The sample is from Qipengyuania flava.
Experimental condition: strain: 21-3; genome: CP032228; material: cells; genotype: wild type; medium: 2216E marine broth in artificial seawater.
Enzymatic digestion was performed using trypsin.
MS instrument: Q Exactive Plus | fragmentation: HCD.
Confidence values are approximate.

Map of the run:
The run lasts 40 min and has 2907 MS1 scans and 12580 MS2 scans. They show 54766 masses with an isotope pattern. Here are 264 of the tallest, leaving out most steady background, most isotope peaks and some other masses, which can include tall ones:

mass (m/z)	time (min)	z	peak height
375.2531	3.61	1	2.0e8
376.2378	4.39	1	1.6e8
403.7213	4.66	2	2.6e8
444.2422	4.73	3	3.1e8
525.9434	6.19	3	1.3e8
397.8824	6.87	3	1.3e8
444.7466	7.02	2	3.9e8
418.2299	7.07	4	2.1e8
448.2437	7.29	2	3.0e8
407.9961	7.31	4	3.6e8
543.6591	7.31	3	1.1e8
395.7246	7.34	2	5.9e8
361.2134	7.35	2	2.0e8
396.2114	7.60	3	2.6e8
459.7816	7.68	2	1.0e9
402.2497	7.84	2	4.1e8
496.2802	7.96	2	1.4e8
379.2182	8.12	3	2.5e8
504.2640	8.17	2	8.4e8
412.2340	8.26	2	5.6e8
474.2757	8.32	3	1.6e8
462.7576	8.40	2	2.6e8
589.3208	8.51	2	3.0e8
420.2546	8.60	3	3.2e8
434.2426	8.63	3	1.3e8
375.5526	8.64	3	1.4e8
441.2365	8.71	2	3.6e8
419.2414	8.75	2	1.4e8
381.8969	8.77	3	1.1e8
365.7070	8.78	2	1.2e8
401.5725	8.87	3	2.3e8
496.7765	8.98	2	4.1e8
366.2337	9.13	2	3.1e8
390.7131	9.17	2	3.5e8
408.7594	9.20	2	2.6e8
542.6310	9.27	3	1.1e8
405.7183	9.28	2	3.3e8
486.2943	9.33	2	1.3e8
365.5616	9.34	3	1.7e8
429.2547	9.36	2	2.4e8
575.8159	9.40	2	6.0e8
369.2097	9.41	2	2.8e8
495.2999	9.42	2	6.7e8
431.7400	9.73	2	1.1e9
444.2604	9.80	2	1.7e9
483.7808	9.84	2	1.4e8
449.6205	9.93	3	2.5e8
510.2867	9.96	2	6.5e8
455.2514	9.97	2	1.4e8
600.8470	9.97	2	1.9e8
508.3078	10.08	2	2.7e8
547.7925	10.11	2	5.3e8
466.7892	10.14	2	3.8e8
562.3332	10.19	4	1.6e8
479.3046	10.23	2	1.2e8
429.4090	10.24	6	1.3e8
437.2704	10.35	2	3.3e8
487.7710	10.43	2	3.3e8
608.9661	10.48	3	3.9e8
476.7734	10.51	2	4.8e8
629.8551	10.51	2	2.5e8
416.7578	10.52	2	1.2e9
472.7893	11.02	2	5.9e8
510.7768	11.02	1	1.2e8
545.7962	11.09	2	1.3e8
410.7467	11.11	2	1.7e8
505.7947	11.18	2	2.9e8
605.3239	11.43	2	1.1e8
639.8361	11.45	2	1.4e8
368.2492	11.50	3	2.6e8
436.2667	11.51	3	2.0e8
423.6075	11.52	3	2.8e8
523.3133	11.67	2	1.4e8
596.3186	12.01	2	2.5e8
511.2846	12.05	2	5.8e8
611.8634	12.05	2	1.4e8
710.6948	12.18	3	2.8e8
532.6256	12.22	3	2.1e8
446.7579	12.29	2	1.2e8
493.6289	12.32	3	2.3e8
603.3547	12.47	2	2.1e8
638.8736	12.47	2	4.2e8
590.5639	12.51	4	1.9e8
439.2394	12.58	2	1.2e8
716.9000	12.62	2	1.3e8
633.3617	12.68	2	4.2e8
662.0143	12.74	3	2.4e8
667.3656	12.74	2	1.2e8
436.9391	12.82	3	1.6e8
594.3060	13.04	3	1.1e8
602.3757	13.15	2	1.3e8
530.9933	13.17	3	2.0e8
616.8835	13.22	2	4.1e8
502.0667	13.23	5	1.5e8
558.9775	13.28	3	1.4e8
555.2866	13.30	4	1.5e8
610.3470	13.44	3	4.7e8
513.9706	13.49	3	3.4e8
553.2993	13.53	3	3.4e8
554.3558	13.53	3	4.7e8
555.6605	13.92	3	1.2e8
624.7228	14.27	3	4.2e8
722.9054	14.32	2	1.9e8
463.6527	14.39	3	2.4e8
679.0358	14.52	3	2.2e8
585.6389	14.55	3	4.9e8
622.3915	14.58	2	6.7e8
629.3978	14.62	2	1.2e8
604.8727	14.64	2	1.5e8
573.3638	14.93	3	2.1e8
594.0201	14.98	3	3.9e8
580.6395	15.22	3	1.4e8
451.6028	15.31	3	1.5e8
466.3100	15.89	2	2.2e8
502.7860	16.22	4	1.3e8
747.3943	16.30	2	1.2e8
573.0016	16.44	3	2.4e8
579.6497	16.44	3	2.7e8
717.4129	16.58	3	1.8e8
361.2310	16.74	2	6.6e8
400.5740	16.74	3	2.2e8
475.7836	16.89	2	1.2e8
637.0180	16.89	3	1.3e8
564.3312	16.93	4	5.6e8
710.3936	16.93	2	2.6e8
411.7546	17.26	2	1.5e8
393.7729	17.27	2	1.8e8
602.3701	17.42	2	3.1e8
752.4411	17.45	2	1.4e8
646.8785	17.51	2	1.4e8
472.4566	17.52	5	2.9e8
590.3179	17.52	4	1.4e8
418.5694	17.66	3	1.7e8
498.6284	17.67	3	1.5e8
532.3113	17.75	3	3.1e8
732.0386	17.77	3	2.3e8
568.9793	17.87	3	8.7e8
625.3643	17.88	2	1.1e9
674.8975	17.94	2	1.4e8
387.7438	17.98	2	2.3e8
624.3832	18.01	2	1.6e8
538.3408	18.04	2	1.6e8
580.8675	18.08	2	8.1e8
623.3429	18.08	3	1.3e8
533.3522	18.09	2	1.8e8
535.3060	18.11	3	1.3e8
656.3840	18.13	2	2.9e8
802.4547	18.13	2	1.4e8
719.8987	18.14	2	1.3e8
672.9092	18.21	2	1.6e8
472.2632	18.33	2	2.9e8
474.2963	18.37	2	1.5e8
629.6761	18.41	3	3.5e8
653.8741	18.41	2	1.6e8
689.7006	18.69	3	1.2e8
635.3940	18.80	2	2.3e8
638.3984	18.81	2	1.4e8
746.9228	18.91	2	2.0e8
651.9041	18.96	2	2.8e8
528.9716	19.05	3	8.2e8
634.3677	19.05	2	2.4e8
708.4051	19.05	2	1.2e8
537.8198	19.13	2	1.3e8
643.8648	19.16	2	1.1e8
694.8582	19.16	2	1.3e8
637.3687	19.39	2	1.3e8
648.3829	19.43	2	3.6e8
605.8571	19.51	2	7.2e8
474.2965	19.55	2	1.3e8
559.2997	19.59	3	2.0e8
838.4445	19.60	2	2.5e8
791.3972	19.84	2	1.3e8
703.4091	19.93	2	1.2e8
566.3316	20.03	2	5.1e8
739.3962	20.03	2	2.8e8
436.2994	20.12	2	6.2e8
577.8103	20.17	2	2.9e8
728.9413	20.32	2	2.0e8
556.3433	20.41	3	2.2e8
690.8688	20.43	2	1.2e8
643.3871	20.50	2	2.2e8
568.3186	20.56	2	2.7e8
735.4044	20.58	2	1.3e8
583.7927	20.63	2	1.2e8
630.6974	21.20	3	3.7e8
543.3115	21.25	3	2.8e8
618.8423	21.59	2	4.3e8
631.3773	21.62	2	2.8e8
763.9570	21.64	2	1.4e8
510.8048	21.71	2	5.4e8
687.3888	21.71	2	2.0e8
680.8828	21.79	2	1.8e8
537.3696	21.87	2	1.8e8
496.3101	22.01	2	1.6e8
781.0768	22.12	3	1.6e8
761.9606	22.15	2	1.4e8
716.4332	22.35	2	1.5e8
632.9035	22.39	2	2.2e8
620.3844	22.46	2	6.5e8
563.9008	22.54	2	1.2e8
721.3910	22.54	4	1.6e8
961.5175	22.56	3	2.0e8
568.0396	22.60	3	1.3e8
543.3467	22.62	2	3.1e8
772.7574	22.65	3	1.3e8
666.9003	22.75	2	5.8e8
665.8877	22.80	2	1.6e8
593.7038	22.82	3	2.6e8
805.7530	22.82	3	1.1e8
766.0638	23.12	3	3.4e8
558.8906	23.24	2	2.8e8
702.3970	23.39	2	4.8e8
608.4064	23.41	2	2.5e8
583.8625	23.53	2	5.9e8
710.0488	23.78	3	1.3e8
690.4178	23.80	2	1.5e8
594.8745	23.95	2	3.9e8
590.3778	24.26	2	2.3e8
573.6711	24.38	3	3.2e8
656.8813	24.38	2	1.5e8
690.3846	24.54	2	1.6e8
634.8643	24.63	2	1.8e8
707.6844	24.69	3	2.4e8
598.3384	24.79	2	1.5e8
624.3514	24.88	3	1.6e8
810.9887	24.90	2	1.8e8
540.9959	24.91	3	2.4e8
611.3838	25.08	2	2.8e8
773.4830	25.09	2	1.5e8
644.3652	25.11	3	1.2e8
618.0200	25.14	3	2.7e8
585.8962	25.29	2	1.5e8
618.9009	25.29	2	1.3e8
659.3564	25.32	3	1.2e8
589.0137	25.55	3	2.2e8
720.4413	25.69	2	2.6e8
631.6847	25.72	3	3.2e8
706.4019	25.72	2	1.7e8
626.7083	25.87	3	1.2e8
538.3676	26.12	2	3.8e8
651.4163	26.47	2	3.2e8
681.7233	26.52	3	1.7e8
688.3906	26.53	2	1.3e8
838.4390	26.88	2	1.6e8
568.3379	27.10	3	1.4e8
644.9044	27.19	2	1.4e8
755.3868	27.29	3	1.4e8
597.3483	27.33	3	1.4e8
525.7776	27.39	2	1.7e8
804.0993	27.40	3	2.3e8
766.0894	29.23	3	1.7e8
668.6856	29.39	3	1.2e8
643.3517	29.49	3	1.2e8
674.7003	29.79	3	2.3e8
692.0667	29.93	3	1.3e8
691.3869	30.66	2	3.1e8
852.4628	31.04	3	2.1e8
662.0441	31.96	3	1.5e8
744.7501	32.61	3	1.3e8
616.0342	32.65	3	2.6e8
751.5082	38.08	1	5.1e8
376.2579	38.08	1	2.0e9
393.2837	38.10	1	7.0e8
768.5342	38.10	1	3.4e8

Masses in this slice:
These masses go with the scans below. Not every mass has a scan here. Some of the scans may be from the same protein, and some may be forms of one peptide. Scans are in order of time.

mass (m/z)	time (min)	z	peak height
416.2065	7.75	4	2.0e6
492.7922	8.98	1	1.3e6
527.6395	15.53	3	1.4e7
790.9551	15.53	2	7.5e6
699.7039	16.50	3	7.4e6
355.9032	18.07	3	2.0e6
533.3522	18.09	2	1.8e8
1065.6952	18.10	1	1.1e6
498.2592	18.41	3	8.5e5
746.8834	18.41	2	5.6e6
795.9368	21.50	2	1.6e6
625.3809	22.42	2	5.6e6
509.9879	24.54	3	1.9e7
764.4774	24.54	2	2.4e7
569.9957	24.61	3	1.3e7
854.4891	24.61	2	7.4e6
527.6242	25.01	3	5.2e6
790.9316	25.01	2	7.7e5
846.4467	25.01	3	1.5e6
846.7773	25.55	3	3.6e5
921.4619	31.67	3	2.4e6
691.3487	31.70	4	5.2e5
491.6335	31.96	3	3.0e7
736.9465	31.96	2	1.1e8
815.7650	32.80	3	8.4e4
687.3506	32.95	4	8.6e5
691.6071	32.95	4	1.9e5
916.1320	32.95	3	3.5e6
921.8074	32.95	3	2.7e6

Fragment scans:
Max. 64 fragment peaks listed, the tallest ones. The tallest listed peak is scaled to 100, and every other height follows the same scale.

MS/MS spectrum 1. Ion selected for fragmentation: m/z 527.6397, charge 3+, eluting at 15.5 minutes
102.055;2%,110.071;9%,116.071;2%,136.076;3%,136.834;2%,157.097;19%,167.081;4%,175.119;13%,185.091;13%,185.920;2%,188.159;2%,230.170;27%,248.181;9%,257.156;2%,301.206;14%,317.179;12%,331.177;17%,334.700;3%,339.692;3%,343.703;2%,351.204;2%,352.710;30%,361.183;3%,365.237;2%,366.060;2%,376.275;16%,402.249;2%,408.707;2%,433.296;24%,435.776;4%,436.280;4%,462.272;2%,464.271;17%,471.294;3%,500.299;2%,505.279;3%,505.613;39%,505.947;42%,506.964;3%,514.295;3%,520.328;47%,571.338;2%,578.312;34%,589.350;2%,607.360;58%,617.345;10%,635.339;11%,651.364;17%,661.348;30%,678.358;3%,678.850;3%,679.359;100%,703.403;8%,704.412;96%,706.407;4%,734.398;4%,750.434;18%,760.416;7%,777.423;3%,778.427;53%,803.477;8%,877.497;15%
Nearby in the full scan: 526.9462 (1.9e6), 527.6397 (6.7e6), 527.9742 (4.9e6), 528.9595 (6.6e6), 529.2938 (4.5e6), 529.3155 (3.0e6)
Marked peaks: y1 +K(tmt) at 376.275 | y2 +G at 433.296 | y3 +S at 520.328 | y4 +S at 607.360 | y5 +P at 704.412 | y5²⁺ at 352.710 | y6 +V at 803.477 | y6²⁺ at 402.249 | b1 +(tmt)-A at 301.206 | b2 +Y at 464.271 | b3 +N at 578.312 | b4 +T at 679.359 | b5 +V at 778.427 | b6 +V at 877.497 | y4-H2O at 589.350 | y5-H2O²⁺ at 343.703 | b4-H2O at 661.348 | b5-H2O at 760.416 | a4 at 651.364 | a5 at 750.434 | int. PS-CO at 157.097 | int. PS-H2O at 167.081 | int. PS at 185.091 | Y immonium at 136.076 | whole tag at 230.170
Rank 1: (tmt)-AYNTVVPSSGK(tmt), probability 99%
Source protein: Transcription termination factor Rho (rho, A0A222ES35, Qipengyuania flava)

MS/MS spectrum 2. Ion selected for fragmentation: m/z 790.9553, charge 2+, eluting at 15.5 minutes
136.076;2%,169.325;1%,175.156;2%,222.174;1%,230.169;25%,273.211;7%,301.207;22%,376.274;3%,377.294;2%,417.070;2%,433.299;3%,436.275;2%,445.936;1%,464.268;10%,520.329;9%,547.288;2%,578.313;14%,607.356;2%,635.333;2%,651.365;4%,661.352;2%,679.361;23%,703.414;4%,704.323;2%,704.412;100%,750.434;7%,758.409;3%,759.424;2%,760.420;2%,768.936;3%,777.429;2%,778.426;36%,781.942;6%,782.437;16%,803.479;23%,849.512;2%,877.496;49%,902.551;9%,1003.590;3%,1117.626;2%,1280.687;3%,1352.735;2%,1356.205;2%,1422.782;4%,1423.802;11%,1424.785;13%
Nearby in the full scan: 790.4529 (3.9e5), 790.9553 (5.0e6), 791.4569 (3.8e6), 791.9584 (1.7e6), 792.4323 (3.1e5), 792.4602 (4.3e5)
The same neutral mass as scan 1, at another charge and at about the same time. Shared peaks include scan 1's b5, b6, y1, y2, y3, y4, y5 and y6.
Marked peaks: y1 +K(tmt) at 376.274 | y2 +G at 433.299 | y3 +S at 520.329 | y4 +S at 607.356 | y5 +P at 704.412 | y6 +V at 803.479 | y7 +V at 902.551 | y8 +T at 1003.590 | y9 +N at 1117.626 | y10 +Y at 1280.687 | b1 +(tmt)-A at 301.207 | b2 +Y at 464.268 | b3 +N at 578.313 | b4 +T at 679.361 | b5 +V at 778.426 | b6 +V at 877.496 | b4-H2O at 661.352 | b5-H2O at 760.420 | a1 at 273.211 | a2 at 436.275 | a4 at 651.365 | a5 at 750.434 | precursor-H2O²⁺ at 781.942 | precursor-NH3²⁺ at 782.437 | Y immonium at 136.076 | whole tag at 230.169
Rank 1: (tmt)-AYNTVVPSSGK(tmt), probability 99%
Source protein: Transcription termination factor Rho (rho, A0A222ES35, Qipengyuania flava)

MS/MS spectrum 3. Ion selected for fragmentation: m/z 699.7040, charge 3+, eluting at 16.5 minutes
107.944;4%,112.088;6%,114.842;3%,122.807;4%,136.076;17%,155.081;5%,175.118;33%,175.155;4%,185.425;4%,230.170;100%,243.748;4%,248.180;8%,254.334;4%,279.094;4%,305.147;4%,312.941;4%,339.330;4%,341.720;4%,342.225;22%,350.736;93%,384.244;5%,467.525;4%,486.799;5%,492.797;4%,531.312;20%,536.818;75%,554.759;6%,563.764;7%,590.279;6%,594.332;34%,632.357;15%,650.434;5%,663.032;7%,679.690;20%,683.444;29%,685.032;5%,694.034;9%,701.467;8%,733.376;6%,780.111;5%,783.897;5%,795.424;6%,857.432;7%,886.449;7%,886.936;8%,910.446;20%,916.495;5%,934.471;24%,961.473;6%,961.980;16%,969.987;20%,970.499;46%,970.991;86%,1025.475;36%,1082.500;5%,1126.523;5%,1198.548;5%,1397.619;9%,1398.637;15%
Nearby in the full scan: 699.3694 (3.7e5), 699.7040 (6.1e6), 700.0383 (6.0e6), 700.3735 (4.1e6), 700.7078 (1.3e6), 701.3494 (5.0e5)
Marked peaks: y1 +R at 175.118 | y4²⁺ +PAK(tmt) at 350.736 | y8²⁺ at 536.818 | y9²⁺ +D at 594.332 | y11²⁺ +YD at 733.376 | y12²⁺ +T at 783.897 | y13²⁺ +F at 857.432 | b2 +(tmt)-PG at 384.244 | b3 +F at 531.312 | b4 +T at 632.357 | b5 +Y at 795.424 | b6 +D at 910.446 | b7 +D at 1025.475 | b8 +T at 1126.523 | y4-NH3 at 683.444 | y4-NH3²⁺ at 342.225 | precursor-NH3³⁺ at 694.034 | R-NH3 immonium at 112.088 | Y immonium at 136.076 | whole tag at 230.170
Rank 1: (tmt)-PGFTYDDTAAEPAK(tmt)R, probability 99%
Source protein: Thioredoxin (D0Y83_05045, A0A5P6N9P8, Qipengyuania flava)

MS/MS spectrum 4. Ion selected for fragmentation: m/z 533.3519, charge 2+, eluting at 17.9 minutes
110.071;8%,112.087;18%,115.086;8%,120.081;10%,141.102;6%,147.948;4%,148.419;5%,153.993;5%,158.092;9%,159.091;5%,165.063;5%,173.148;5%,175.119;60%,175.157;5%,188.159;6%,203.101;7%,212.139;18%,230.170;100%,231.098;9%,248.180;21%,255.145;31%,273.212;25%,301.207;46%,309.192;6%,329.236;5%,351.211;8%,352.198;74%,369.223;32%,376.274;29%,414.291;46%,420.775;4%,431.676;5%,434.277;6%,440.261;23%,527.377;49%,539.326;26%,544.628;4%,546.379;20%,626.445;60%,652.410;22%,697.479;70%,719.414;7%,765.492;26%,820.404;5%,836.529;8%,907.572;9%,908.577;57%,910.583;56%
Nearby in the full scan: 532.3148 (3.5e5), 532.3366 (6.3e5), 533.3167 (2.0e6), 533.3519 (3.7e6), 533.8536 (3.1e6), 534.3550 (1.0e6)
Marked peaks: y1 +R at 175.119 | y3 +PP at 369.223 | y4 +A at 440.261 | y5 +V at 539.326 | y6 +I at 652.410 | y7 +L at 765.492 | b1 +(tmt)-A at 301.207 | b2 +L at 414.291 | b3 +I at 527.377 | b4 +V at 626.445 | b5 +A at 697.479 | y1-NH3 at 158.092 | y2-NH3 at 255.145 | y3-H2O at 351.211 | y3-NH3 at 352.198 | a1 at 273.212 | R-NH3 immonium at 112.087 | whole tag at 230.170
Rank 1: (tmt)-ALIVAPPR, probability 99%
Source protein: Transcription termination factor Rho (rho, A0A222ES35, Qipengyuania flava)

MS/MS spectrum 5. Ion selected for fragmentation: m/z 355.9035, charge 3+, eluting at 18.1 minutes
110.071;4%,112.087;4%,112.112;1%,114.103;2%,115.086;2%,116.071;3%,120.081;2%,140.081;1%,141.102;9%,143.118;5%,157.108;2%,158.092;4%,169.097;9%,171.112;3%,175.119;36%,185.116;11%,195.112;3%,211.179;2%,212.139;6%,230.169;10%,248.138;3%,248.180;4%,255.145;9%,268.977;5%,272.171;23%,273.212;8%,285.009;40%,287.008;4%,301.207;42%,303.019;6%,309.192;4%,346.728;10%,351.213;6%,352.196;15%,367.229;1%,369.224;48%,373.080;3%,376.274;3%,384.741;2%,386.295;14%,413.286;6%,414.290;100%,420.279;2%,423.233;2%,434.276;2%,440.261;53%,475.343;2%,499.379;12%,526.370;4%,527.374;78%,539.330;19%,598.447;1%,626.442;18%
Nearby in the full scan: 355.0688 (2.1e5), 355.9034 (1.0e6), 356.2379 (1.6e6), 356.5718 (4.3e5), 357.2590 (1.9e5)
Same neutral mass as scan 4, at another charge and at about the same time. Shared peaks include that scan's b1, b2, b3, b4, y1, y3, y4 and y5.
Marked peaks: y1 +R at 175.119 | y2 +P at 272.171 | y3 +P at 369.224 | y3²⁺ at 185.116 | y4 +A at 440.261 | y5 +V at 539.330 | b1 +(tmt)-A at 301.207 | b2 +L at 414.290 | b3 +I at 527.374 | b4 +V at 626.442 | y1-H2O at 157.108 | y1-NH3 at 158.092 | y2-NH3 at 255.145 | y3-H2O at 351.213 | y3-NH3 at 352.196 | y4-NH3 at 423.233 | a1 at 273.212 | a2 at 386.295 | a3 at 499.379 | a4 at 598.447 | int. AP-CO at 141.102 | int. VA-CO at 143.118 | int. AP at 169.097 | int. VA at 171.112 | int. PP at 195.112 | R-NH3 immonium at 112.087 | whole tag at 230.169
Rank 1: (tmt)-ALIVAPPR, probability 99%
Source protein: Transcription termination factor Rho (rho, A0A222ES35, Qipengyuania flava)

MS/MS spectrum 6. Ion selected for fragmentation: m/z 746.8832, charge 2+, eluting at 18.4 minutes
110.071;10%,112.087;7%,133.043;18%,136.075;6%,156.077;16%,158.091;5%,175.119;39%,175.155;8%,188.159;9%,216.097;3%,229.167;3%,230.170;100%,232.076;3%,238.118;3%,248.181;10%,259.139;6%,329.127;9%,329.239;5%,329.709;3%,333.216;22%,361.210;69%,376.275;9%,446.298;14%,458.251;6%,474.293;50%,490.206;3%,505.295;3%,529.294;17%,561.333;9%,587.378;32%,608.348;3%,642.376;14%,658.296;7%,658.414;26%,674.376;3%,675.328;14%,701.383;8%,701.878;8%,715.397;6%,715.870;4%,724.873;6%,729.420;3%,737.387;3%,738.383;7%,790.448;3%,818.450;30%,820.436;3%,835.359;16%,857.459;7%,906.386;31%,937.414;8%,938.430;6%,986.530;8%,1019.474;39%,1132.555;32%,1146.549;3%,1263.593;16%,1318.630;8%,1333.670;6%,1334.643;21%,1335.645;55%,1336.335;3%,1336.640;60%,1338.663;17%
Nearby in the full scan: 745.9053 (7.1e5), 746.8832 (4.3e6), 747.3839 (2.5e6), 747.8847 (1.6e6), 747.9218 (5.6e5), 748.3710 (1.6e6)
Marked peaks: y1 +R at 175.119 | y6 at 675.328 | y7 +C(cam) at 835.359 | y8 +A at 906.386 | y9 +I at 1019.474 | y10 +I at 1132.555 | b1 +(tmt)-M at 361.210 | b2 +I at 474.293 | b3 +I at 587.378 | b4 +A at 658.414 | b5 +C(cam) at 818.450 | b7 +PA at 986.530 | b8 +C(cam) at 1146.549 | b10 +AT at 1318.630 | y1-NH3 at 158.091 | y2-NH3 at 259.139 | y4-NH3 at 490.206 | y6-NH3 at 658.296 | a1 at 333.216 | a2 at 446.298 | a5 at 790.448 | precursor-NH3²⁺ at 738.383 | int. AC(cam) at 232.076 | int. AC(cam)P at 329.127 | R-NH3 immonium at 112.087 | C(cam) immonium at 133.043 | whole tag at 230.170
Rank 1: (tmt)-MIIAC(cam)PAC(cam)ATR, probability 99%
Source protein: Thioredoxin (D0Y83_05045, A0A5P6N9P8, Qipengyuania flava)

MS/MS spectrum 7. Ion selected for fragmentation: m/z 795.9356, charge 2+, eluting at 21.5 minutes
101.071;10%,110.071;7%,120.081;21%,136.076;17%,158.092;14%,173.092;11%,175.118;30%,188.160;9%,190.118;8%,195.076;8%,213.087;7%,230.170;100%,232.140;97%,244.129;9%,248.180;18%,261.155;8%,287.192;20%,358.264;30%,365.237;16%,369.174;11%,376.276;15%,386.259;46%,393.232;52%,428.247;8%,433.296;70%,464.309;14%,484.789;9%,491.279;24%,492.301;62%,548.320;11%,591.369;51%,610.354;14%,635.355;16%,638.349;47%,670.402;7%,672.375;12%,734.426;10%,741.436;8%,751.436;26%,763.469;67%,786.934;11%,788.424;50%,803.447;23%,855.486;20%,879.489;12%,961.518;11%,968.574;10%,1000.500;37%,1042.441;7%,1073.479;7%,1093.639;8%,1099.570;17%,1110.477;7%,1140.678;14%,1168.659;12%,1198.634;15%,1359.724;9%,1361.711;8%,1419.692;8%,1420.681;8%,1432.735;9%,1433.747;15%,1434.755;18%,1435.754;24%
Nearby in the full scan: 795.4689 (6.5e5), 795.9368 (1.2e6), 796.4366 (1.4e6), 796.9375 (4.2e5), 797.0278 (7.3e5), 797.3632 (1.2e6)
Marked peaks: y1 +R at 175.118 | y2 +G at 232.140 | y8 at 788.424 | y10 +PD at 1000.500 | y11 +V at 1099.570 | y12 +V at 1198.634 | b1 +(tmt)-Y at 393.232 | b2 +V at 492.301 | b3 +V at 591.369 | b5 +PD at 803.447 | b7 +SA at 961.518 | b11 at 1359.724 | y1-NH3 at 158.092 | a1 at 365.237 | a2 at 464.309 | precursor-H2O²⁺ at 786.934 | Y immonium at 136.076 | whole tag at 230.170
Rank 1: (tmt)-YVVPDSAIGIDGR, probability 99%
Source protein: Thioredoxin (D0Y83_05045, A0A5P6N9P8, Qipengyuania flava)

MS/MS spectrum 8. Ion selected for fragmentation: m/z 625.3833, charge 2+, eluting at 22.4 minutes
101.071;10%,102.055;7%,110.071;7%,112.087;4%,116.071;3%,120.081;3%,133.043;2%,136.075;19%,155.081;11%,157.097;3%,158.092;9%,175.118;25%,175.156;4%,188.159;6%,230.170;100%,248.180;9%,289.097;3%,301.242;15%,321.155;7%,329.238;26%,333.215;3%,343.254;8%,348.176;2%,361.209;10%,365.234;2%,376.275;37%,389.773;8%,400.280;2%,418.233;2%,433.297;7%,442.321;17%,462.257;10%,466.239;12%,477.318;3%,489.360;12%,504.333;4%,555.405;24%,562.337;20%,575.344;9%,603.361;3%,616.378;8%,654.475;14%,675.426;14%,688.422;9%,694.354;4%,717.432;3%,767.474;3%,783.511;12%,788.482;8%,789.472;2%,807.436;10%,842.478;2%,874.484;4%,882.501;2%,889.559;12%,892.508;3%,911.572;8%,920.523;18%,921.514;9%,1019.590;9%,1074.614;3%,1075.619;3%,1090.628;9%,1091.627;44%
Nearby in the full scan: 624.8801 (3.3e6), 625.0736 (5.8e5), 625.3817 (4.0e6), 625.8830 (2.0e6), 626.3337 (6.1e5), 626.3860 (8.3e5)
Marked peaks: y1 +R at 175.118 | y3 +QY at 466.239 | y5 +VE at 694.354 | y6 +L at 807.436 | y7 +L at 920.523 | b1 +(tmt)-V at 329.238 | b2 +L at 442.321 | b3 +L at 555.405 | b4 +V at 654.475 | b5 +E at 783.511 | b6 +Q at 911.572 | y1-NH3 at 158.092 | y2-NH3 at 321.155 | a1 at 301.242 | Q immonium at 101.071 | E immonium at 102.055 | R-NH3 immonium at 112.087 | Y immonium at 136.075 | whole tag at 230.170
Rank 1: (tmt)-VLLVEQYR at M+1, probability 90%

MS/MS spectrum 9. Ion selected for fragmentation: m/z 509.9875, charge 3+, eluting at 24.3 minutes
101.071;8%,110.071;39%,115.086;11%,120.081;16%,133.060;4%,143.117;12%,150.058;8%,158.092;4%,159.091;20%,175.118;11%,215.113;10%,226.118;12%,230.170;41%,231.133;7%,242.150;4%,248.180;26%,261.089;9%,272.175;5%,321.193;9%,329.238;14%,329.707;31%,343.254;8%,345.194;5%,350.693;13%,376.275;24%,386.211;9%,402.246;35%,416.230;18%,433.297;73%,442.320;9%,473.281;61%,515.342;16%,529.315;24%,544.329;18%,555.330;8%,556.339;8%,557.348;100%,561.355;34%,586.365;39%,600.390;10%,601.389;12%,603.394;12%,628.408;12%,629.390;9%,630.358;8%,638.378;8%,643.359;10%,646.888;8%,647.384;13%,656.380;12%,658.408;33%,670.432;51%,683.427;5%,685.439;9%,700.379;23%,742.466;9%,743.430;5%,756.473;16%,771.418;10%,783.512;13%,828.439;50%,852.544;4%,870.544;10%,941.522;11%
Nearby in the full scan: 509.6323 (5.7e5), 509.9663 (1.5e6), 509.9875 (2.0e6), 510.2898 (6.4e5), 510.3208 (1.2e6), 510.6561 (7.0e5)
Marked peaks: y1 +K(tmt) at 376.275 | y2 +G at 433.297 | y3 +Q at 561.355 | y4 +P at 658.408 | y4²⁺ at 329.707 | b1 +(tmt)-V at 329.238 | b2 +I at 442.320 | b3 +D at 557.348 | b4 +I at 670.432 | b5 +I at 783.512 | b6 +S at 870.544 | y3-NH3 at 544.329 | y4-NH3²⁺ at 321.193 | b6-H2O at 852.544 | Q immonium at 101.071 | whole tag at 230.170
Rank 1: (tmt)-VIDIISPQGK(tmt), probability 99%
Source protein: Transcription termination factor Rho (rho, A0A222ES35, Qipengyuania flava)

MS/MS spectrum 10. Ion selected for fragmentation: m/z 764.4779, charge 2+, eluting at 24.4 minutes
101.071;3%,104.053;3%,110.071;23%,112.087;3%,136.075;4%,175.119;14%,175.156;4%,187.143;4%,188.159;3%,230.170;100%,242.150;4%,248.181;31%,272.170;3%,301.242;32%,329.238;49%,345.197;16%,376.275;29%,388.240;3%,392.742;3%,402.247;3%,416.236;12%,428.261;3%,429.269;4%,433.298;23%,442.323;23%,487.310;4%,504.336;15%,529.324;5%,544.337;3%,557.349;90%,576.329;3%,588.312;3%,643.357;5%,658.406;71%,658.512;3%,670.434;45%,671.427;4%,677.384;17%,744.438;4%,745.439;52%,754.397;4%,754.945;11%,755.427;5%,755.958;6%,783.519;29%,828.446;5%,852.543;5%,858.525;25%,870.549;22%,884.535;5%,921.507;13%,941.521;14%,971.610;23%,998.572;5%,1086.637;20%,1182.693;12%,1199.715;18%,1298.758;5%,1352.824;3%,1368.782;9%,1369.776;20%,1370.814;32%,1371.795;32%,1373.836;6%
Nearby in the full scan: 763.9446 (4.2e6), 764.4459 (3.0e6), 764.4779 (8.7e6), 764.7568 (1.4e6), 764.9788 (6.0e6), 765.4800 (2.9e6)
The same neutral mass as scan 9, at another charge and at about the same time. Shared peaks include scan 9's b2, b3, b4, b5, b6, y1, y2 and y4.
Marked peaks: y1 +K(tmt) at 376.275 | y2 +G at 433.298 | y4 +PQ at 658.406 | y5 +S at 745.439 | y6 +I at 858.525 | y7 +I at 971.610 | y8 +D at 1086.637 | y9 +I at 1199.715 | b1 +(tmt)-V at 329.238 | b2 +I at 442.323 | b3 +D at 557.349 | b4 +I at 670.434 | b5 +I at 783.519 | b6 +S at 870.549 | y9-NH3 at 1182.693 | b6-H2O at 852.543 | a1 at 301.242 | precursor-NH3²⁺ at 755.958 | Q immonium at 101.071 | whole tag at 230.170
Rank 1: (tmt)-VIDIISPQGK(tmt), probability 99%
Source protein: Transcription termination factor Rho (rho, A0A222ES35, Qipengyuania flava)
Probably co-isolated: (tmt)-DAINGAGLIAGIGR, 2+, precursor 763.94. Ions: y1 at 175.119 | y4 at 402.247 | b2 at 416.236 | b4 at 643.357 | b7 at 828.446 | y10 at 884.535 | b8 at 941.521 | y11 at 998.572

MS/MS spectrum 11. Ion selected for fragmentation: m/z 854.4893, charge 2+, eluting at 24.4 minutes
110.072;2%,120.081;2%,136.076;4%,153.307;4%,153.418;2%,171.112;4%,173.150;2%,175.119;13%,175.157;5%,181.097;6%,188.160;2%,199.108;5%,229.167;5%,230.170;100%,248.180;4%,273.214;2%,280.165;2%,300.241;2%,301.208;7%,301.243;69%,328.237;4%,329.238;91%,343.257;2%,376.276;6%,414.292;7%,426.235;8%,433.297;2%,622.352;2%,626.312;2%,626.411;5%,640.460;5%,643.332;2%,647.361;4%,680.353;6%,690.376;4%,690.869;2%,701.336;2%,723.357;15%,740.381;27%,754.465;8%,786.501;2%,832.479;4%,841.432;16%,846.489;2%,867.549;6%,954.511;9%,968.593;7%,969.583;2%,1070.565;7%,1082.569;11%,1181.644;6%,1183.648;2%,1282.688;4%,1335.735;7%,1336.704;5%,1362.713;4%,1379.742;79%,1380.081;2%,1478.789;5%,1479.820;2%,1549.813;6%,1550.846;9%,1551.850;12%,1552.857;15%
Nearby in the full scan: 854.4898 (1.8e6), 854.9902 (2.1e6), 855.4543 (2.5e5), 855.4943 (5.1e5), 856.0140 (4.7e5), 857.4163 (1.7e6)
Marked peaks: y1 +R at 175.119 | y5 at 643.332 | y6 +P at 740.381 | y7 +T at 841.432 | y8 +I at 954.511 | y9 +Q at 1082.569 | y10 +V at 1181.644 | y11 +T at 1282.688 | y12 +P at 1379.742 | y12²⁺ at 690.376 | b1 +(tmt)-V at 329.238 | b4 +PTV at 626.411 | b5 +Q at 754.465 | b6 +I at 867.549 | b7 +T at 968.593 | y5-NH3 at 626.312 | y6-NH3 at 723.357 | y12-NH3 at 1362.713 | a1 at 301.243 | int. PT-CO at 171.112 | int. PT-H2O at 181.097 | int. PT at 199.108 | int. PTVQ at 426.235 | whole tag at 230.170
Rank 1: (tmt)-VPTVQITPPQGWR, probability 99%
Source protein: Uncharacterized protein (EKJ_13780, A0A222EWS8, Qipengyuania flava)

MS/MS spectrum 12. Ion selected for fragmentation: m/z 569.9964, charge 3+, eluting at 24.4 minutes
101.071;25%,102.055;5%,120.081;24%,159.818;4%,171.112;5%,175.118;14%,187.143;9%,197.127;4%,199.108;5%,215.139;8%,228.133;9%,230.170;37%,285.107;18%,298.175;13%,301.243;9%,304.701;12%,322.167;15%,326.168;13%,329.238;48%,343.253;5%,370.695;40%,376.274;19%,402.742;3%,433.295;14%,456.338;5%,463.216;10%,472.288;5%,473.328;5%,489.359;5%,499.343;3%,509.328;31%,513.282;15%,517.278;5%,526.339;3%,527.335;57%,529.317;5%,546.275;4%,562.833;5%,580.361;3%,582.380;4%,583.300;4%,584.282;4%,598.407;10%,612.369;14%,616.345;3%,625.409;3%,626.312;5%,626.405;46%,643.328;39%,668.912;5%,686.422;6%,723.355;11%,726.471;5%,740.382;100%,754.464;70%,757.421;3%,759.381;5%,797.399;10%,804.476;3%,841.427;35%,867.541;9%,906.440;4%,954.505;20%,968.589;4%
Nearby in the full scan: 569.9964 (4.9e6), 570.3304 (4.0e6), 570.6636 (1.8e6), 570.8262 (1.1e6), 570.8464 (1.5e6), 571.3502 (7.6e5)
Same neutral mass as scan 11, at another charge and at about the same time. The peaks in common include scan 11's b5, b6, b7, y1, y5, y6, y7 and y8.
Marked peaks: y1 +R at 175.118 | y4 +QGW at 546.275 | y5 +P at 643.328 | y5²⁺ at 322.167 | y6 +P at 740.382 | y6²⁺ at 370.695 | y7 +T at 841.427 | y8 +I at 954.505 | b1 +(tmt)-V at 329.238 | b3 +PT at 527.335 | b4 +V at 626.405 | b5 +Q at 754.464 | b6 +I at 867.541 | b7 +T at 968.589 | y5-NH3 at 626.312 | y6-NH3 at 723.355 | b3-H2O at 509.328 | a1 at 301.243 | a3 at 499.343 | a4 at 598.407 | a5 at 726.471 | int. PT-CO at 171.112 | int. IT-CO at 187.143 | int. IT-H2O at 197.127 | int. PT at 199.108 | int. IT at 215.139 | int. VQ at 228.133 | int. PTV at 298.175 | Q immonium at 101.071 | whole tag at 230.170
Rank 1: (tmt)-VPTVQITPPQGWR, probability 99%
Source protein: Uncharacterized protein (EKJ_13780, A0A222EWS8, Qipengyuania flava)

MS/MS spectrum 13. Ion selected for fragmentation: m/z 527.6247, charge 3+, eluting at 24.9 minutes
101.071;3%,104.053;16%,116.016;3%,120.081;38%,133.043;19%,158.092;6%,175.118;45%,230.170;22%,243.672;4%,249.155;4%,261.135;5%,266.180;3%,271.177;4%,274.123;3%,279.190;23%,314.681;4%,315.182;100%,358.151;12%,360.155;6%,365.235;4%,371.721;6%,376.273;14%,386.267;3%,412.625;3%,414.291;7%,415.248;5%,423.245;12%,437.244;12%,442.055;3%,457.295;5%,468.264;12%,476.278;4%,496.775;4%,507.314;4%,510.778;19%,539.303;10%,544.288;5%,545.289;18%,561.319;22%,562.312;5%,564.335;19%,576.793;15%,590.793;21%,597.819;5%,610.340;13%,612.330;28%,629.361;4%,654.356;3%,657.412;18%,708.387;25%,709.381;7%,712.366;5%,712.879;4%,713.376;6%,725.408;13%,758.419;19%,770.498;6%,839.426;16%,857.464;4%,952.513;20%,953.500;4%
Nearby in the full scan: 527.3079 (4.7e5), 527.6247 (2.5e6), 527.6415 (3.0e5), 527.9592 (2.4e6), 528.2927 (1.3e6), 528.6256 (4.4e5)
Marked peaks: y1 +R at 175.118 | y4 +C(cam)IL at 561.319 | y5 +F at 708.387 | y6 +M at 839.426 | y7 +L at 952.513 | b1 +(tmt)-R at 386.267 | b3 +QD at 629.361 | b3²⁺ at 315.182 | b4²⁺ +L at 371.721 | b5²⁺ +M at 437.244 | b6²⁺ +F at 510.778 | b7²⁺ +C(cam) at 590.793 | y1-NH3 at 158.092 | y2-NH3 at 271.177 | y4-NH3 at 544.288 | b2-NH3²⁺ at 249.155 | b3-NH3 at 612.330 | b4-NH3 at 725.408 | int. C(cam)I at 274.123 | Q immonium at 101.071 | M immonium at 104.053 | F immonium at 120.081 | C(cam) immonium at 133.043 | whole tag at 230.170
Rank 1: (tmt)-RQDLMFC(cam)ILR, probability 99%
Source protein: Transcription termination factor Rho (rho, A0A222ES35, Qipengyuania flava)

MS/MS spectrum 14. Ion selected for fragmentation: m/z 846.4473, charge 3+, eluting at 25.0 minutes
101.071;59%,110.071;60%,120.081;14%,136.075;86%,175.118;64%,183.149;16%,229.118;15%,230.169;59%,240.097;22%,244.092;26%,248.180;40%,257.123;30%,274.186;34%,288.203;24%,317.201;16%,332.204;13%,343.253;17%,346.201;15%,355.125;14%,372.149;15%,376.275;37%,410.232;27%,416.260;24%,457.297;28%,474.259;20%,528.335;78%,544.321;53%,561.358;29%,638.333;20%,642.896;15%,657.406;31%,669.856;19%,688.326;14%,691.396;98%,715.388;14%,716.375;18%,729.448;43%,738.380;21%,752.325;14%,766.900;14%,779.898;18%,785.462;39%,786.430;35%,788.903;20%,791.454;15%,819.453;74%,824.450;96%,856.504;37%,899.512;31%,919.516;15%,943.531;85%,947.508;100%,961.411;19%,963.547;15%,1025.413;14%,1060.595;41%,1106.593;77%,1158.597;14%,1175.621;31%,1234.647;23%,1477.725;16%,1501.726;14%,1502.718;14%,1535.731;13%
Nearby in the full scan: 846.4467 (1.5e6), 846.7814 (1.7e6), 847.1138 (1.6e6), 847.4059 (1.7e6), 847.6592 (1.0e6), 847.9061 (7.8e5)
Marked peaks: y1 +R at 175.118 | y2 +I at 288.203 | y3 +Q at 416.260 | y4 +Q at 544.321 | y5 +I at 657.406 | y6 +Q at 785.462 | y7 +A at 856.504 | y8 +S at 943.531 | y9 +Y at 1106.593 | y10 +Q at 1234.647 | y12 +DQ at 1477.725 | b1 +(tmt)-I at 343.253 | b2 +N at 457.297 | b3 +A at 528.335 | b4 +Y at 691.396 | b5 +Q at 819.453 | b6 +Q at 947.508 | b7 +I at 1060.595 | b8 +D at 1175.621 | b8-NH3 at 1158.597 | a5 at 791.454 | a6 at 919.516 | int. ID at 229.118 | int. DQ at 244.092 | int. QQ at 257.123 | int. DQQ at 372.149 | Q immonium at 101.071 | Y immonium at 136.075 | whole tag at 230.169
Rank 1: (tmt)-INAYQQIDQQYSAQIQQIR, probability 99%
Source protein: Uncharacterized protein (EKJ_13780, A0A222EWS8, Qipengyuania flava)
Probably co-isolated: (tmt)-ALFPAPHPYDHTPIGSMADLDSASM(ox)EDVR, 4+, precursor 847.16. Ions: y2 at 274.186 | b3 at 561.358 | b5 at 729.448 | y6 at 752.325 | y9 at 1025.413

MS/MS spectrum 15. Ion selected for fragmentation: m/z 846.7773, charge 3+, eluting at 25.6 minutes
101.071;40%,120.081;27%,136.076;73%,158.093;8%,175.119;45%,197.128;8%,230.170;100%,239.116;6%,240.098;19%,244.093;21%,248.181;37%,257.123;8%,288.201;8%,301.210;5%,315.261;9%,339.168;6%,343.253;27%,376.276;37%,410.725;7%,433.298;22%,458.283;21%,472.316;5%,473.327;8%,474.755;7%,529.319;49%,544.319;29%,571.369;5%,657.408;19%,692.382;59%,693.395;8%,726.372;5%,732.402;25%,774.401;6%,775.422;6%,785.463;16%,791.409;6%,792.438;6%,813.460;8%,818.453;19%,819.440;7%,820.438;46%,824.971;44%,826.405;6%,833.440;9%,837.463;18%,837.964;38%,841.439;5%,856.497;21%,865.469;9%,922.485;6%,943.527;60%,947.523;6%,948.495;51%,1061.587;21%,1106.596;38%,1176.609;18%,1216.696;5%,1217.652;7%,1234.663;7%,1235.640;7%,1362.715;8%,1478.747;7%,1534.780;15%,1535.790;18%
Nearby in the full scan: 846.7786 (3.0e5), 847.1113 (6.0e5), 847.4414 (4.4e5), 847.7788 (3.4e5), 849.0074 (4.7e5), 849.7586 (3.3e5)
Against scan 14, this peptide measures about 0.99 Da heavier. Recurring here: scan 14's y2, y4, y5, y6, y7, y8, y9 and y10. Moved by the same mass: scan 14's b2 to 458.283, b3 to 529.319, b4 to 692.382, b5 to 820.438, b6 to 948.495.
Marked peaks: y1 +R at 175.119 | y2 +I at 288.201 | y4 +QQ at 544.319 | y5 +I at 657.408 | y6 +Q at 785.463 | y7 +A at 856.497 | y8 +S at 943.527 | y9 +Y at 1106.596 | y10 +Q at 1234.663 | y11 +Q at 1362.715 | b1 +(tmt)-I at 343.253 | b2 +N(deam) at 458.283 | b3 +A at 529.319 | b4 +Y at 692.382 | b5 +Q at 820.438 | b6 +Q at 948.495 | b7 +I at 1061.587 | b8 +D at 1176.609 | y1-NH3 at 158.093 | a1 at 315.261 | int. DQ at 244.093 | int. QQ at 257.123 | Q immonium at 101.071 | Y immonium at 136.076 | whole tag at 230.170
Rank 1: (tmt)-IN(deam)AYQQIDQQYSAQIQQIR, probability 99%
Source protein: Uncharacterized protein (EKJ_13780, A0A222EWS8, Qipengyuania flava)

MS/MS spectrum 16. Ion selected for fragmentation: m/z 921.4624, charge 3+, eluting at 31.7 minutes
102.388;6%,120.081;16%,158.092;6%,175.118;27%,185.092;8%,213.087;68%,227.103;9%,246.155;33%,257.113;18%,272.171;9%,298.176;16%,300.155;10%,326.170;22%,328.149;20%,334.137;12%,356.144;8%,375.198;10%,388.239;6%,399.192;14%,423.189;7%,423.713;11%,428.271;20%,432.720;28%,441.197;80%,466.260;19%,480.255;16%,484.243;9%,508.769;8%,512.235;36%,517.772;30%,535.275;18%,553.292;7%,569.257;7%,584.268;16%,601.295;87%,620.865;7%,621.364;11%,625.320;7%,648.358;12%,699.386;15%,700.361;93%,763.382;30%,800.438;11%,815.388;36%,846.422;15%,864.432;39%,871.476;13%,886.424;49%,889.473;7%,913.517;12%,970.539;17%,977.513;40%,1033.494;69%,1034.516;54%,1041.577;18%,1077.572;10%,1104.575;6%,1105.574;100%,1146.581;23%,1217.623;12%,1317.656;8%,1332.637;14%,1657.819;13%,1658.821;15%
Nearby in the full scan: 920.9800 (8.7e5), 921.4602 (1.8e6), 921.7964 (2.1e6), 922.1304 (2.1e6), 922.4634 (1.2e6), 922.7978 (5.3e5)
Marked peaks: y1 +R at 175.118 | y2 +A at 246.155 | y3 +E at 375.198 | y5 +PE at 601.295 | y6 +V at 700.361 | y7 +D at 815.388 | y8 +A at 886.424 | y9 +F at 1033.494 | y10 +L at 1146.581 | y11 +A at 1217.623 | y12 +D at 1332.637 | y15 +PDI at 1657.819 | b2 +(tmt)-SA at 388.239 | b3 +M(ox) at 535.275 | b4 +L at 648.358 | b5 +D at 763.382 | b6 +T at 864.432 | b7 +I at 977.513 | b9 +GA at 1105.574 | b11 +PD at 1317.656 | y1-NH3 at 158.092 | y5-NH3 at 584.268 | y7-H2O²⁺ at 399.192 | b5-CH4SO at 699.386 | b6-CH4SO at 800.438 | b6-H2O at 846.422 | b7-CH4SO at 913.517 | b8-CH4SO at 970.539 | b9-CH4SO at 1041.577 | a9 at 1077.572 | int. PD-CO at 185.092 | int. PD at 213.087 | int. PE at 227.103 | int. IDA at 300.155 | int. PDI at 326.170 | int. FAD at 334.137 | int. PEE at 356.144 | int. PDID at 441.197 | int. PDIDA at 512.235 | int. PDIDAL at 625.320 | F immonium at 120.081 | y15 13C at 1658.821
Rank 1: (tmt)-SAM(ox)LDTIGAPDIDALFADVPEEAR, probability 99%
Source protein: Probable glycine dehydrogenase (decarboxylating) subunit 1 (gcvPA, A0A5P6NA52, Qipengyuania flava)

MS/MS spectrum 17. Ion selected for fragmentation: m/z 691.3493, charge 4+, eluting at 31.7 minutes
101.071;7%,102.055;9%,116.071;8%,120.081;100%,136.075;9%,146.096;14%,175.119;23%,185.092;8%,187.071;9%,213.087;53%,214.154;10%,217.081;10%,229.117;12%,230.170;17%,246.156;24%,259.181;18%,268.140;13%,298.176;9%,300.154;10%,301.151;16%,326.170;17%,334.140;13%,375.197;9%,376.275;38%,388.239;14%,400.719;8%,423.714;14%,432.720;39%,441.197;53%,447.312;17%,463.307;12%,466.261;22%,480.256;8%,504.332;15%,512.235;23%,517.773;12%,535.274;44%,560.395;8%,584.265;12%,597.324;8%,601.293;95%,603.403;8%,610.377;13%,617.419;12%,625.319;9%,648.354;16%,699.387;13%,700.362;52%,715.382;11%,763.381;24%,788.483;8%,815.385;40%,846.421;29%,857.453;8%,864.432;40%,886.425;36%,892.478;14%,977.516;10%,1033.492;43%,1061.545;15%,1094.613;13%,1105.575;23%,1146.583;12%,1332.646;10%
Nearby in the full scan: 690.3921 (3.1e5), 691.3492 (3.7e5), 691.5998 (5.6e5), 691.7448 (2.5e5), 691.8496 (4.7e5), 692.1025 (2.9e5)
Same neutral mass as scan 16, in a different charge state and at about the same time. The peaks in common include scan 16's y3, y5, y6, y7, y8, y9, y10 and y12.
Marked peaks: y1 +R at 175.119 | y2 +A at 246.156 | y3 +E at 375.197 | y5 +PE at 601.293 | y5²⁺ at 301.151 | y6 +V at 700.362 | y7 +D at 815.385 | y8 +A at 886.425 | y9 +F at 1033.492 | y10 +L at 1146.583 | y12 +DA at 1332.646 | b2 +(tmt)-SA at 388.239 | b3 +M(ox) at 535.274 | b4 +L at 648.354 | b5 +D at 763.381 | b6 +T at 864.432 | b7 +I at 977.516 | b9 +GA at 1105.575 | y5-NH3 at 584.265 | b5-CH4SO at 699.387 | b6-H2O at 846.421 | int. PD-CO at 185.092 | int. DA at 187.071 | int. PD at 213.087 | int. DT at 217.081 | int. LD at 229.117 | int. IDA at 300.154 | int. PDI at 326.170 | int. FAD at 334.140 | int. PDID at 441.197 | int. PDIDA at 512.235 | int. PDIDAL at 625.319 | E immonium at 102.055 | F immonium at 120.081 | whole tag at 230.170
Rank 1: (tmt)-SAM(ox)LDTIGAPDIDALFADVPEEAR, probability 99%
Source protein: Probable glycine dehydrogenase (decarboxylating) subunit 1 (gcvPA, A0A5P6NA52, Qipengyuania flava)

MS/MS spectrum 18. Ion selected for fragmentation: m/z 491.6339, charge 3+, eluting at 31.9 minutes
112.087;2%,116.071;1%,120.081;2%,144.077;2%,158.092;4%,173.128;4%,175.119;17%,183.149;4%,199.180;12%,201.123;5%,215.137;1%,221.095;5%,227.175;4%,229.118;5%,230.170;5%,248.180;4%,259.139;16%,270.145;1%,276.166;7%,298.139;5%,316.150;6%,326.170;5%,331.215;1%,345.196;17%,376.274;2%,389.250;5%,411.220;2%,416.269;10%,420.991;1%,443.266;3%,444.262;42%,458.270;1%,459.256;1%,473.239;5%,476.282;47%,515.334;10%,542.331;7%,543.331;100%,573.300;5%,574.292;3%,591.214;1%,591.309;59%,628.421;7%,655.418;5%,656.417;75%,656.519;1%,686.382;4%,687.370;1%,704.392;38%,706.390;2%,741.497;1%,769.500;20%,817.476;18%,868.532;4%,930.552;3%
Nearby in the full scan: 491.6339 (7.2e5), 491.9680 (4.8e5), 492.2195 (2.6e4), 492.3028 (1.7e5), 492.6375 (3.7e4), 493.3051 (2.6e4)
Marked peaks: y1 +R at 175.119 | y2 +T at 276.166 | y3 +I at 389.250 | y4 +S at 476.282 | y5 +D at 591.309 | y6 +L at 704.392 | y7 +L at 817.476 | y8 +I at 930.552 | b1 +(tmt)-D at 345.196 | b2 +V at 444.262 | b3 +V at 543.331 | b4 +I at 656.417 | b5 +L at 769.500 | y1-NH3 at 158.092 | y2-NH3 at 259.139 | y4-H2O at 458.270 | y4-NH3 at 459.256 | y5-H2O at 573.300 | y6-H2O at 686.382 | y6-NH3 at 687.370 | a2 at 416.269 | a3 at 515.334 | a4 at 628.421 | int. SI-CO at 173.128 | int. IL-CO at 199.180 | int. SI at 201.123 | int. IT at 215.137 | int. IL at 227.175 | int. LD at 229.118 | int. LDS-H2O at 298.139 | int. LDS at 316.150 | R-NH3 immonium at 112.087 | whole tag at 230.170
Rank 1: (tmt)-DVVILLDSITR, probability 99%
Source protein: Transcription termination factor Rho (rho, A0A222ES35, Qipengyuania flava)

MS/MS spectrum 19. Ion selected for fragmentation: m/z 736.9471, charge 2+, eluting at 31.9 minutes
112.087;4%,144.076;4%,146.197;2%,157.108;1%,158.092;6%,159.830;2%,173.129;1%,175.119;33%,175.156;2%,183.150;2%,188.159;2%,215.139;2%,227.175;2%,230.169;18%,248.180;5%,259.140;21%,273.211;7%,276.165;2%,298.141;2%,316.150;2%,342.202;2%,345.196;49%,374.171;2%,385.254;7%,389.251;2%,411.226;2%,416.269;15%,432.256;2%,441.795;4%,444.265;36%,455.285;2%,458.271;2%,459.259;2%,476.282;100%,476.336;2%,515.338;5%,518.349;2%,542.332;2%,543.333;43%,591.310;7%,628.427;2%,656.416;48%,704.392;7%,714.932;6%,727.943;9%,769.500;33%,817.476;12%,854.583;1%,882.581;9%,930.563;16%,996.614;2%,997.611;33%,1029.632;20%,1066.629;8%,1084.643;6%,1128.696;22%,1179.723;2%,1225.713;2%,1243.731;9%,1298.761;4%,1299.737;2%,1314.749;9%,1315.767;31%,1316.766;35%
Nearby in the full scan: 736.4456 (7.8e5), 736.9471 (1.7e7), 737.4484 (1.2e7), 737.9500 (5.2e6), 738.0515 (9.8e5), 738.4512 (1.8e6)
Same neutral mass as scan 18, at another charge and at about the same time. The peaks in common include that scan's y1, y2, y3, y4, y5, y6, y7 and y8.
Marked peaks: y1 +R at 175.119 | y2 +T at 276.165 | y3 +I at 389.251 | y4 +S at 476.282 | y5 +D at 591.310 | y6 +L at 704.392 | y7 +L at 817.476 | y8 +I at 930.563 | y9 +V at 1029.632 | y10 +V at 1128.696 | b1 +(tmt)-D at 345.196 | b2 +V at 444.265 | b3 +V at 543.333 | b4 +I at 656.416 | b5 +L at 769.500 | b6 +L at 882.581 | b7 +D at 997.611 | b8 +S at 1084.643 | y1-H2O at 157.108 | y1-NH3 at 158.092 | y2-NH3 at 259.140 | y4-H2O at 458.271 | y4-NH3 at 459.259 | b8-H2O at 1066.629 | b9-H2O at 1179.723 | a2 at 416.269 | a3 at 515.338 | precursor-H2O²⁺ at 727.943 | int. IT at 215.139 | int. IL at 227.175 | int. LDS-H2O at 298.141 | int. LDS at 316.150 | int. LLD at 342.202 | int. ILLD at 455.285 | R-NH3 immonium at 112.087 | whole tag at 230.169
Rank 1: (tmt)-DVVILLDSITR, probability 99%
Source protein: Transcription termination factor Rho (rho, A0A222ES35, Qipengyuania flava)

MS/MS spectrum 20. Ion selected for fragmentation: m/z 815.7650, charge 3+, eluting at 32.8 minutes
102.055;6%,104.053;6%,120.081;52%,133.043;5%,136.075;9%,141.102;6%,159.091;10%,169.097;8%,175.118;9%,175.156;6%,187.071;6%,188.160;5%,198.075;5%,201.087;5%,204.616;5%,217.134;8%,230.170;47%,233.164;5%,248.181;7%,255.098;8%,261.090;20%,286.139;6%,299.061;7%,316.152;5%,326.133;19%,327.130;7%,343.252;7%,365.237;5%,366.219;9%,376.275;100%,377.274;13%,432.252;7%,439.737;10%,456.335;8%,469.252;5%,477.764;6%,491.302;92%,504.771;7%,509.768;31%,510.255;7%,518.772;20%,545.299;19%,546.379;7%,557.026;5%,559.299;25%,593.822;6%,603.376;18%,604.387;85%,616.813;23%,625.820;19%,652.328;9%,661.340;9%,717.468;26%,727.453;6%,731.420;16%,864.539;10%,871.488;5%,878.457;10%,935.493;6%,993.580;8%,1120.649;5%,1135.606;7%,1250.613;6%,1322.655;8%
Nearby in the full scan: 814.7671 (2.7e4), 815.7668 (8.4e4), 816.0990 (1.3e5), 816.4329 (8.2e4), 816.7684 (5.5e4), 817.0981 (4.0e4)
Marked peaks: y1 +K(tmt) at 376.275 | y2 +D at 491.302 | y3 +L at 604.387 | y4 +L at 717.468 | y5 +F at 864.539 | y6 +E at 993.580 | b1 +(tmt)-I at 343.252 | b2 +L at 456.335 | b3 +M(ox) at 603.376 | b4 +Q at 731.420 | b5 +M(ox) at 878.457 | b6 +G at 935.493 | b8 +TV at 1135.606 | b9 +D at 1250.613 | b6-CH4SO at 871.488 | int. DA at 187.071 | int. ME at 261.090 | int. VDA at 286.139 | int. TVD at 316.152 | E immonium at 102.055 | M immonium at 104.053 | F immonium at 120.081 | whole tag at 230.170
Rank 1: (tmt)-ILM(ox)QM(ox)GTVDAMEFLLDK(tmt), probability 99%
Source protein: Transcription termination factor Rho (rho, A0A222ES35, Qipengyuania flava)

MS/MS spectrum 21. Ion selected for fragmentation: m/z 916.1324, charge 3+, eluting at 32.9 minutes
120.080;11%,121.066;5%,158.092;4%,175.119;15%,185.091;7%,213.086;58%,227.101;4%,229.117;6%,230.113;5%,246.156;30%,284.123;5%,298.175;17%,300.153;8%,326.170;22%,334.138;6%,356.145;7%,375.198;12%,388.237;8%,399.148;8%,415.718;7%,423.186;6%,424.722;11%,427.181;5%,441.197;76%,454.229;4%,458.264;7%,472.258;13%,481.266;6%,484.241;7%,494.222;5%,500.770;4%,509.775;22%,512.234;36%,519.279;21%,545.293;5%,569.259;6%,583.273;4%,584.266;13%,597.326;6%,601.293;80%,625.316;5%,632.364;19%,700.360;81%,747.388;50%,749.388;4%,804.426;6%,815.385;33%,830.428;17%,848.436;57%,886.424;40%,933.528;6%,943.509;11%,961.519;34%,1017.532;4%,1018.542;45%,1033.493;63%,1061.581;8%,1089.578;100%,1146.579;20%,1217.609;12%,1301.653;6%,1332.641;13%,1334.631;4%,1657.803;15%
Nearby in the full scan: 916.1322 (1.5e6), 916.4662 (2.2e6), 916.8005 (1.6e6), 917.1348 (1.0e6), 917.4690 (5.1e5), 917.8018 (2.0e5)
Compared with scan 16, this peptide measures about 15.99 Da lighter. The peaks in common include scan 16's y6, y7, y8, y9, y10, y11, y12 and y15. Shifted by that mass: scan 16's b3 to 519.279, b4 to 632.364, b5 to 747.388, b6 to 848.436, b7 to 961.519.
Marked peaks: y1 +R at 175.119 | y2 +A at 246.156 | y3 +E at 375.198 | y5 +PE at 601.293 | y6 +V at 700.360 | y7 +D at 815.385 | y8 +A at 886.424 | y9 +F at 1033.493 | y10 +L at 1146.579 | y11 +A at 1217.609 | y12 +D at 1332.641 | y15 +PDI at 1657.803 | b2 +(tmt)-SA at 388.237 | b3 +M at 519.279 | b4 +L at 632.364 | b5 +D at 747.388 | b6 +T at 848.436 | b7 +I at 961.519 | b8 +G at 1018.542 | b9 +A at 1089.578 | b11 +PD at 1301.653 | y1-NH3 at 158.092 | y5-NH3 at 584.266 | b6-H2O at 830.428 | b7-H2O at 943.509 | a7 at 933.528 | a9 at 1061.581 | int. PD-CO at 185.091 | int. PD at 213.086 | int. PE at 227.101 | int. LD at 229.117 | int. APD at 284.123 | int. IDA at 300.153 | int. PDI at 326.170 | int. FAD at 334.138 | int. PEE at 356.145 | int. PEEA at 427.181 | int. PDID at 441.197 | int. PDIDA at 512.234 | int. PDIDAL at 625.316 | F immonium at 120.080
Rank 1: (tmt)-SAMLDTIGAPDIDALFADVPEEAR, probability 99%
Source protein: Probable glycine dehydrogenase (decarboxylating) subunit 1 (gcvPA, A0A5P6NA52, Qipengyuania flava)

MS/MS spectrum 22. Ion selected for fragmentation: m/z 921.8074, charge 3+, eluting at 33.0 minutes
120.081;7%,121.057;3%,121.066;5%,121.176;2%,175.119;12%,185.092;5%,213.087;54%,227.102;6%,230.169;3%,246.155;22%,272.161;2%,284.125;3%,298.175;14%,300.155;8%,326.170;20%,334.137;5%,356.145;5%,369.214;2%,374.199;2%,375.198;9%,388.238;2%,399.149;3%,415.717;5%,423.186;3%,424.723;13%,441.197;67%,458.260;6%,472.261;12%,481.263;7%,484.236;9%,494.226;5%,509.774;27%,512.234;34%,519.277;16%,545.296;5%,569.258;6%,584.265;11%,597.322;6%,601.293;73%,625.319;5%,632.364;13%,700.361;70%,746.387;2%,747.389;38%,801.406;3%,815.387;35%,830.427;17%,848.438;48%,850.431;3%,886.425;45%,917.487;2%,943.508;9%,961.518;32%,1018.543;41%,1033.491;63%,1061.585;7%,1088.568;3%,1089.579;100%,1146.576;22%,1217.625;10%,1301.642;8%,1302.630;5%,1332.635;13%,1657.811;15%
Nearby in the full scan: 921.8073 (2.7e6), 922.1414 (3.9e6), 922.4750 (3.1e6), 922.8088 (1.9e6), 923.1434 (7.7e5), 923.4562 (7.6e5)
Marked peaks: y1 +R at 175.119 | y2 +A at 246.155 | y3 +E at 375.198 | y5 +PE at 601.293 | y6 +V at 700.361 | y7 +D at 815.387 | y8 +A at 886.425 | y9 +F at 1033.491 | y10 +L at 1146.576 | y12 +DA at 1332.635 | b2 +(tmt)-SA at 388.238 | b3 +M at 519.277 | b4 +L at 632.364 | b5 +D at 747.389 | b6 +T at 848.438 | b7 +I at 961.518 | b8 +G at 1018.543 | b9 +A at 1089.579 | y5-NH3 at 584.265 | b6-H2O at 830.427 | b7-H2O at 943.508 | a9 at 1061.585 | int. AP(ox) at 185.092 | int. PE at 227.102 | int. TIG at 272.161 | int. IDA at 300.155 | int. VPE at 326.170 | int. FAD at 334.137 | int. PEE at 356.145 | int. DVPE at 441.197 | F immonium at 120.081 | whole tag at 230.169
Rank 1: (tmt)-SAMLDTIGAP(ox)DIDALFADVPEEAR at M+1, probability 90%
Source protein: Probable glycine dehydrogenase (decarboxylating) subunit 1 (gcvPA, A0A5P6NA52, Qipengyuania flava)

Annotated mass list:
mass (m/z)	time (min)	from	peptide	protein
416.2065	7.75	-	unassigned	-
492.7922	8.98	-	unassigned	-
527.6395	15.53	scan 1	(tmt)-AYNTVVPSSGK(tmt)	rho
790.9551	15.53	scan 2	(tmt)-AYNTVVPSSGK(tmt)	rho
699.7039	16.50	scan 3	(tmt)-PGFTYDDTAAEPAK(tmt)R	Thioredoxin (A0A5P6N9P8)
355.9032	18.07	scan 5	(tmt)-ALIVAPPR	rho
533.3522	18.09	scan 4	(tmt)-ALIVAPPR	rho
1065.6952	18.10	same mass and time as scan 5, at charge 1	(tmt)-ALIVAPPR	rho
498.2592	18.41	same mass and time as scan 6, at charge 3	(tmt)-MIIAC(cam)PAC(cam)ATR	Thioredoxin (A0A5P6N9P8)
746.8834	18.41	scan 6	(tmt)-MIIAC(cam)PAC(cam)ATR	Thioredoxin (A0A5P6N9P8)
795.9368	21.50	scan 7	(tmt)-YVVPDSAIGIDGR	Thioredoxin (A0A5P6N9P8)
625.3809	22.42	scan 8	(tmt)-VLLVEQYR at M+1	-
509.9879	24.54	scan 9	(tmt)-VIDIISPQGK(tmt)	rho
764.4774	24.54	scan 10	(tmt)-VIDIISPQGK(tmt)	rho
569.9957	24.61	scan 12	(tmt)-VPTVQITPPQGWR	Uncharacterized protein (A0A222EWS8)
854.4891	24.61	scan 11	(tmt)-VPTVQITPPQGWR	Uncharacterized protein (A0A222EWS8)
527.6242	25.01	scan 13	(tmt)-RQDLMFC(cam)ILR	rho
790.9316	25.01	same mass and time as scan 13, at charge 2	(tmt)-RQDLMFC(cam)ILR	rho
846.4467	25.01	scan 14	(tmt)-INAYQQIDQQYSAQIQQIR	Uncharacterized protein (A0A222EWS8)
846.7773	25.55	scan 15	(tmt)-IN(deam)AYQQIDQQYSAQIQQIR	Uncharacterized protein (A0A222EWS8)
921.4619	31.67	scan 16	(tmt)-SAM(ox)LDTIGAPDIDALFADVPEEAR	gcvPA
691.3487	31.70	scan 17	(tmt)-SAM(ox)LDTIGAPDIDALFADVPEEAR	gcvPA
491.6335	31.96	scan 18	(tmt)-DVVILLDSITR	rho
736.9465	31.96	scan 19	(tmt)-DVVILLDSITR	rho
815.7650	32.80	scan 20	(tmt)-ILM(ox)QM(ox)GTVDAMEFLLDK(tmt)	rho
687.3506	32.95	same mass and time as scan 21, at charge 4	(tmt)-SAMLDTIGAPDIDALFADVPEEAR	gcvPA
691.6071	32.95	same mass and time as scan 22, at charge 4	(tmt)-SAMLDTIGAP(ox)DIDALFADVPEEAR at M+1	gcvPA
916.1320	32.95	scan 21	(tmt)-SAMLDTIGAPDIDALFADVPEEAR	gcvPA
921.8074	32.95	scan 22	(tmt)-SAMLDTIGAP(ox)DIDALFADVPEEAR at M+1	gcvPA

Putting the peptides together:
- Scans 1, 2, 4, 5, 9, 10, 13, 18, 19 and 20: 6 peptides of Transcription termination factor Rho (rho, A0A222ES35, Qipengyuania flava). These scans cover residues 31-40, 164-173, 177-184, 262-272, 276-286 and 389-405 of its 421 residues.
- Scans 3, 6 and 7: 3 peptides of Thioredoxin (D0Y83_05045, A0A5P6N9P8, Qipengyuania flava). These scans cover residues 1-24 and 83-97 of its 281 residues.
- Scans 11, 12, 14 and 15: 2 peptides of Uncharacterized protein (EKJ_13780, A0A222EWS8, Qipengyuania flava). These scans cover residues 47-65 and 173-185 of its 226 residues.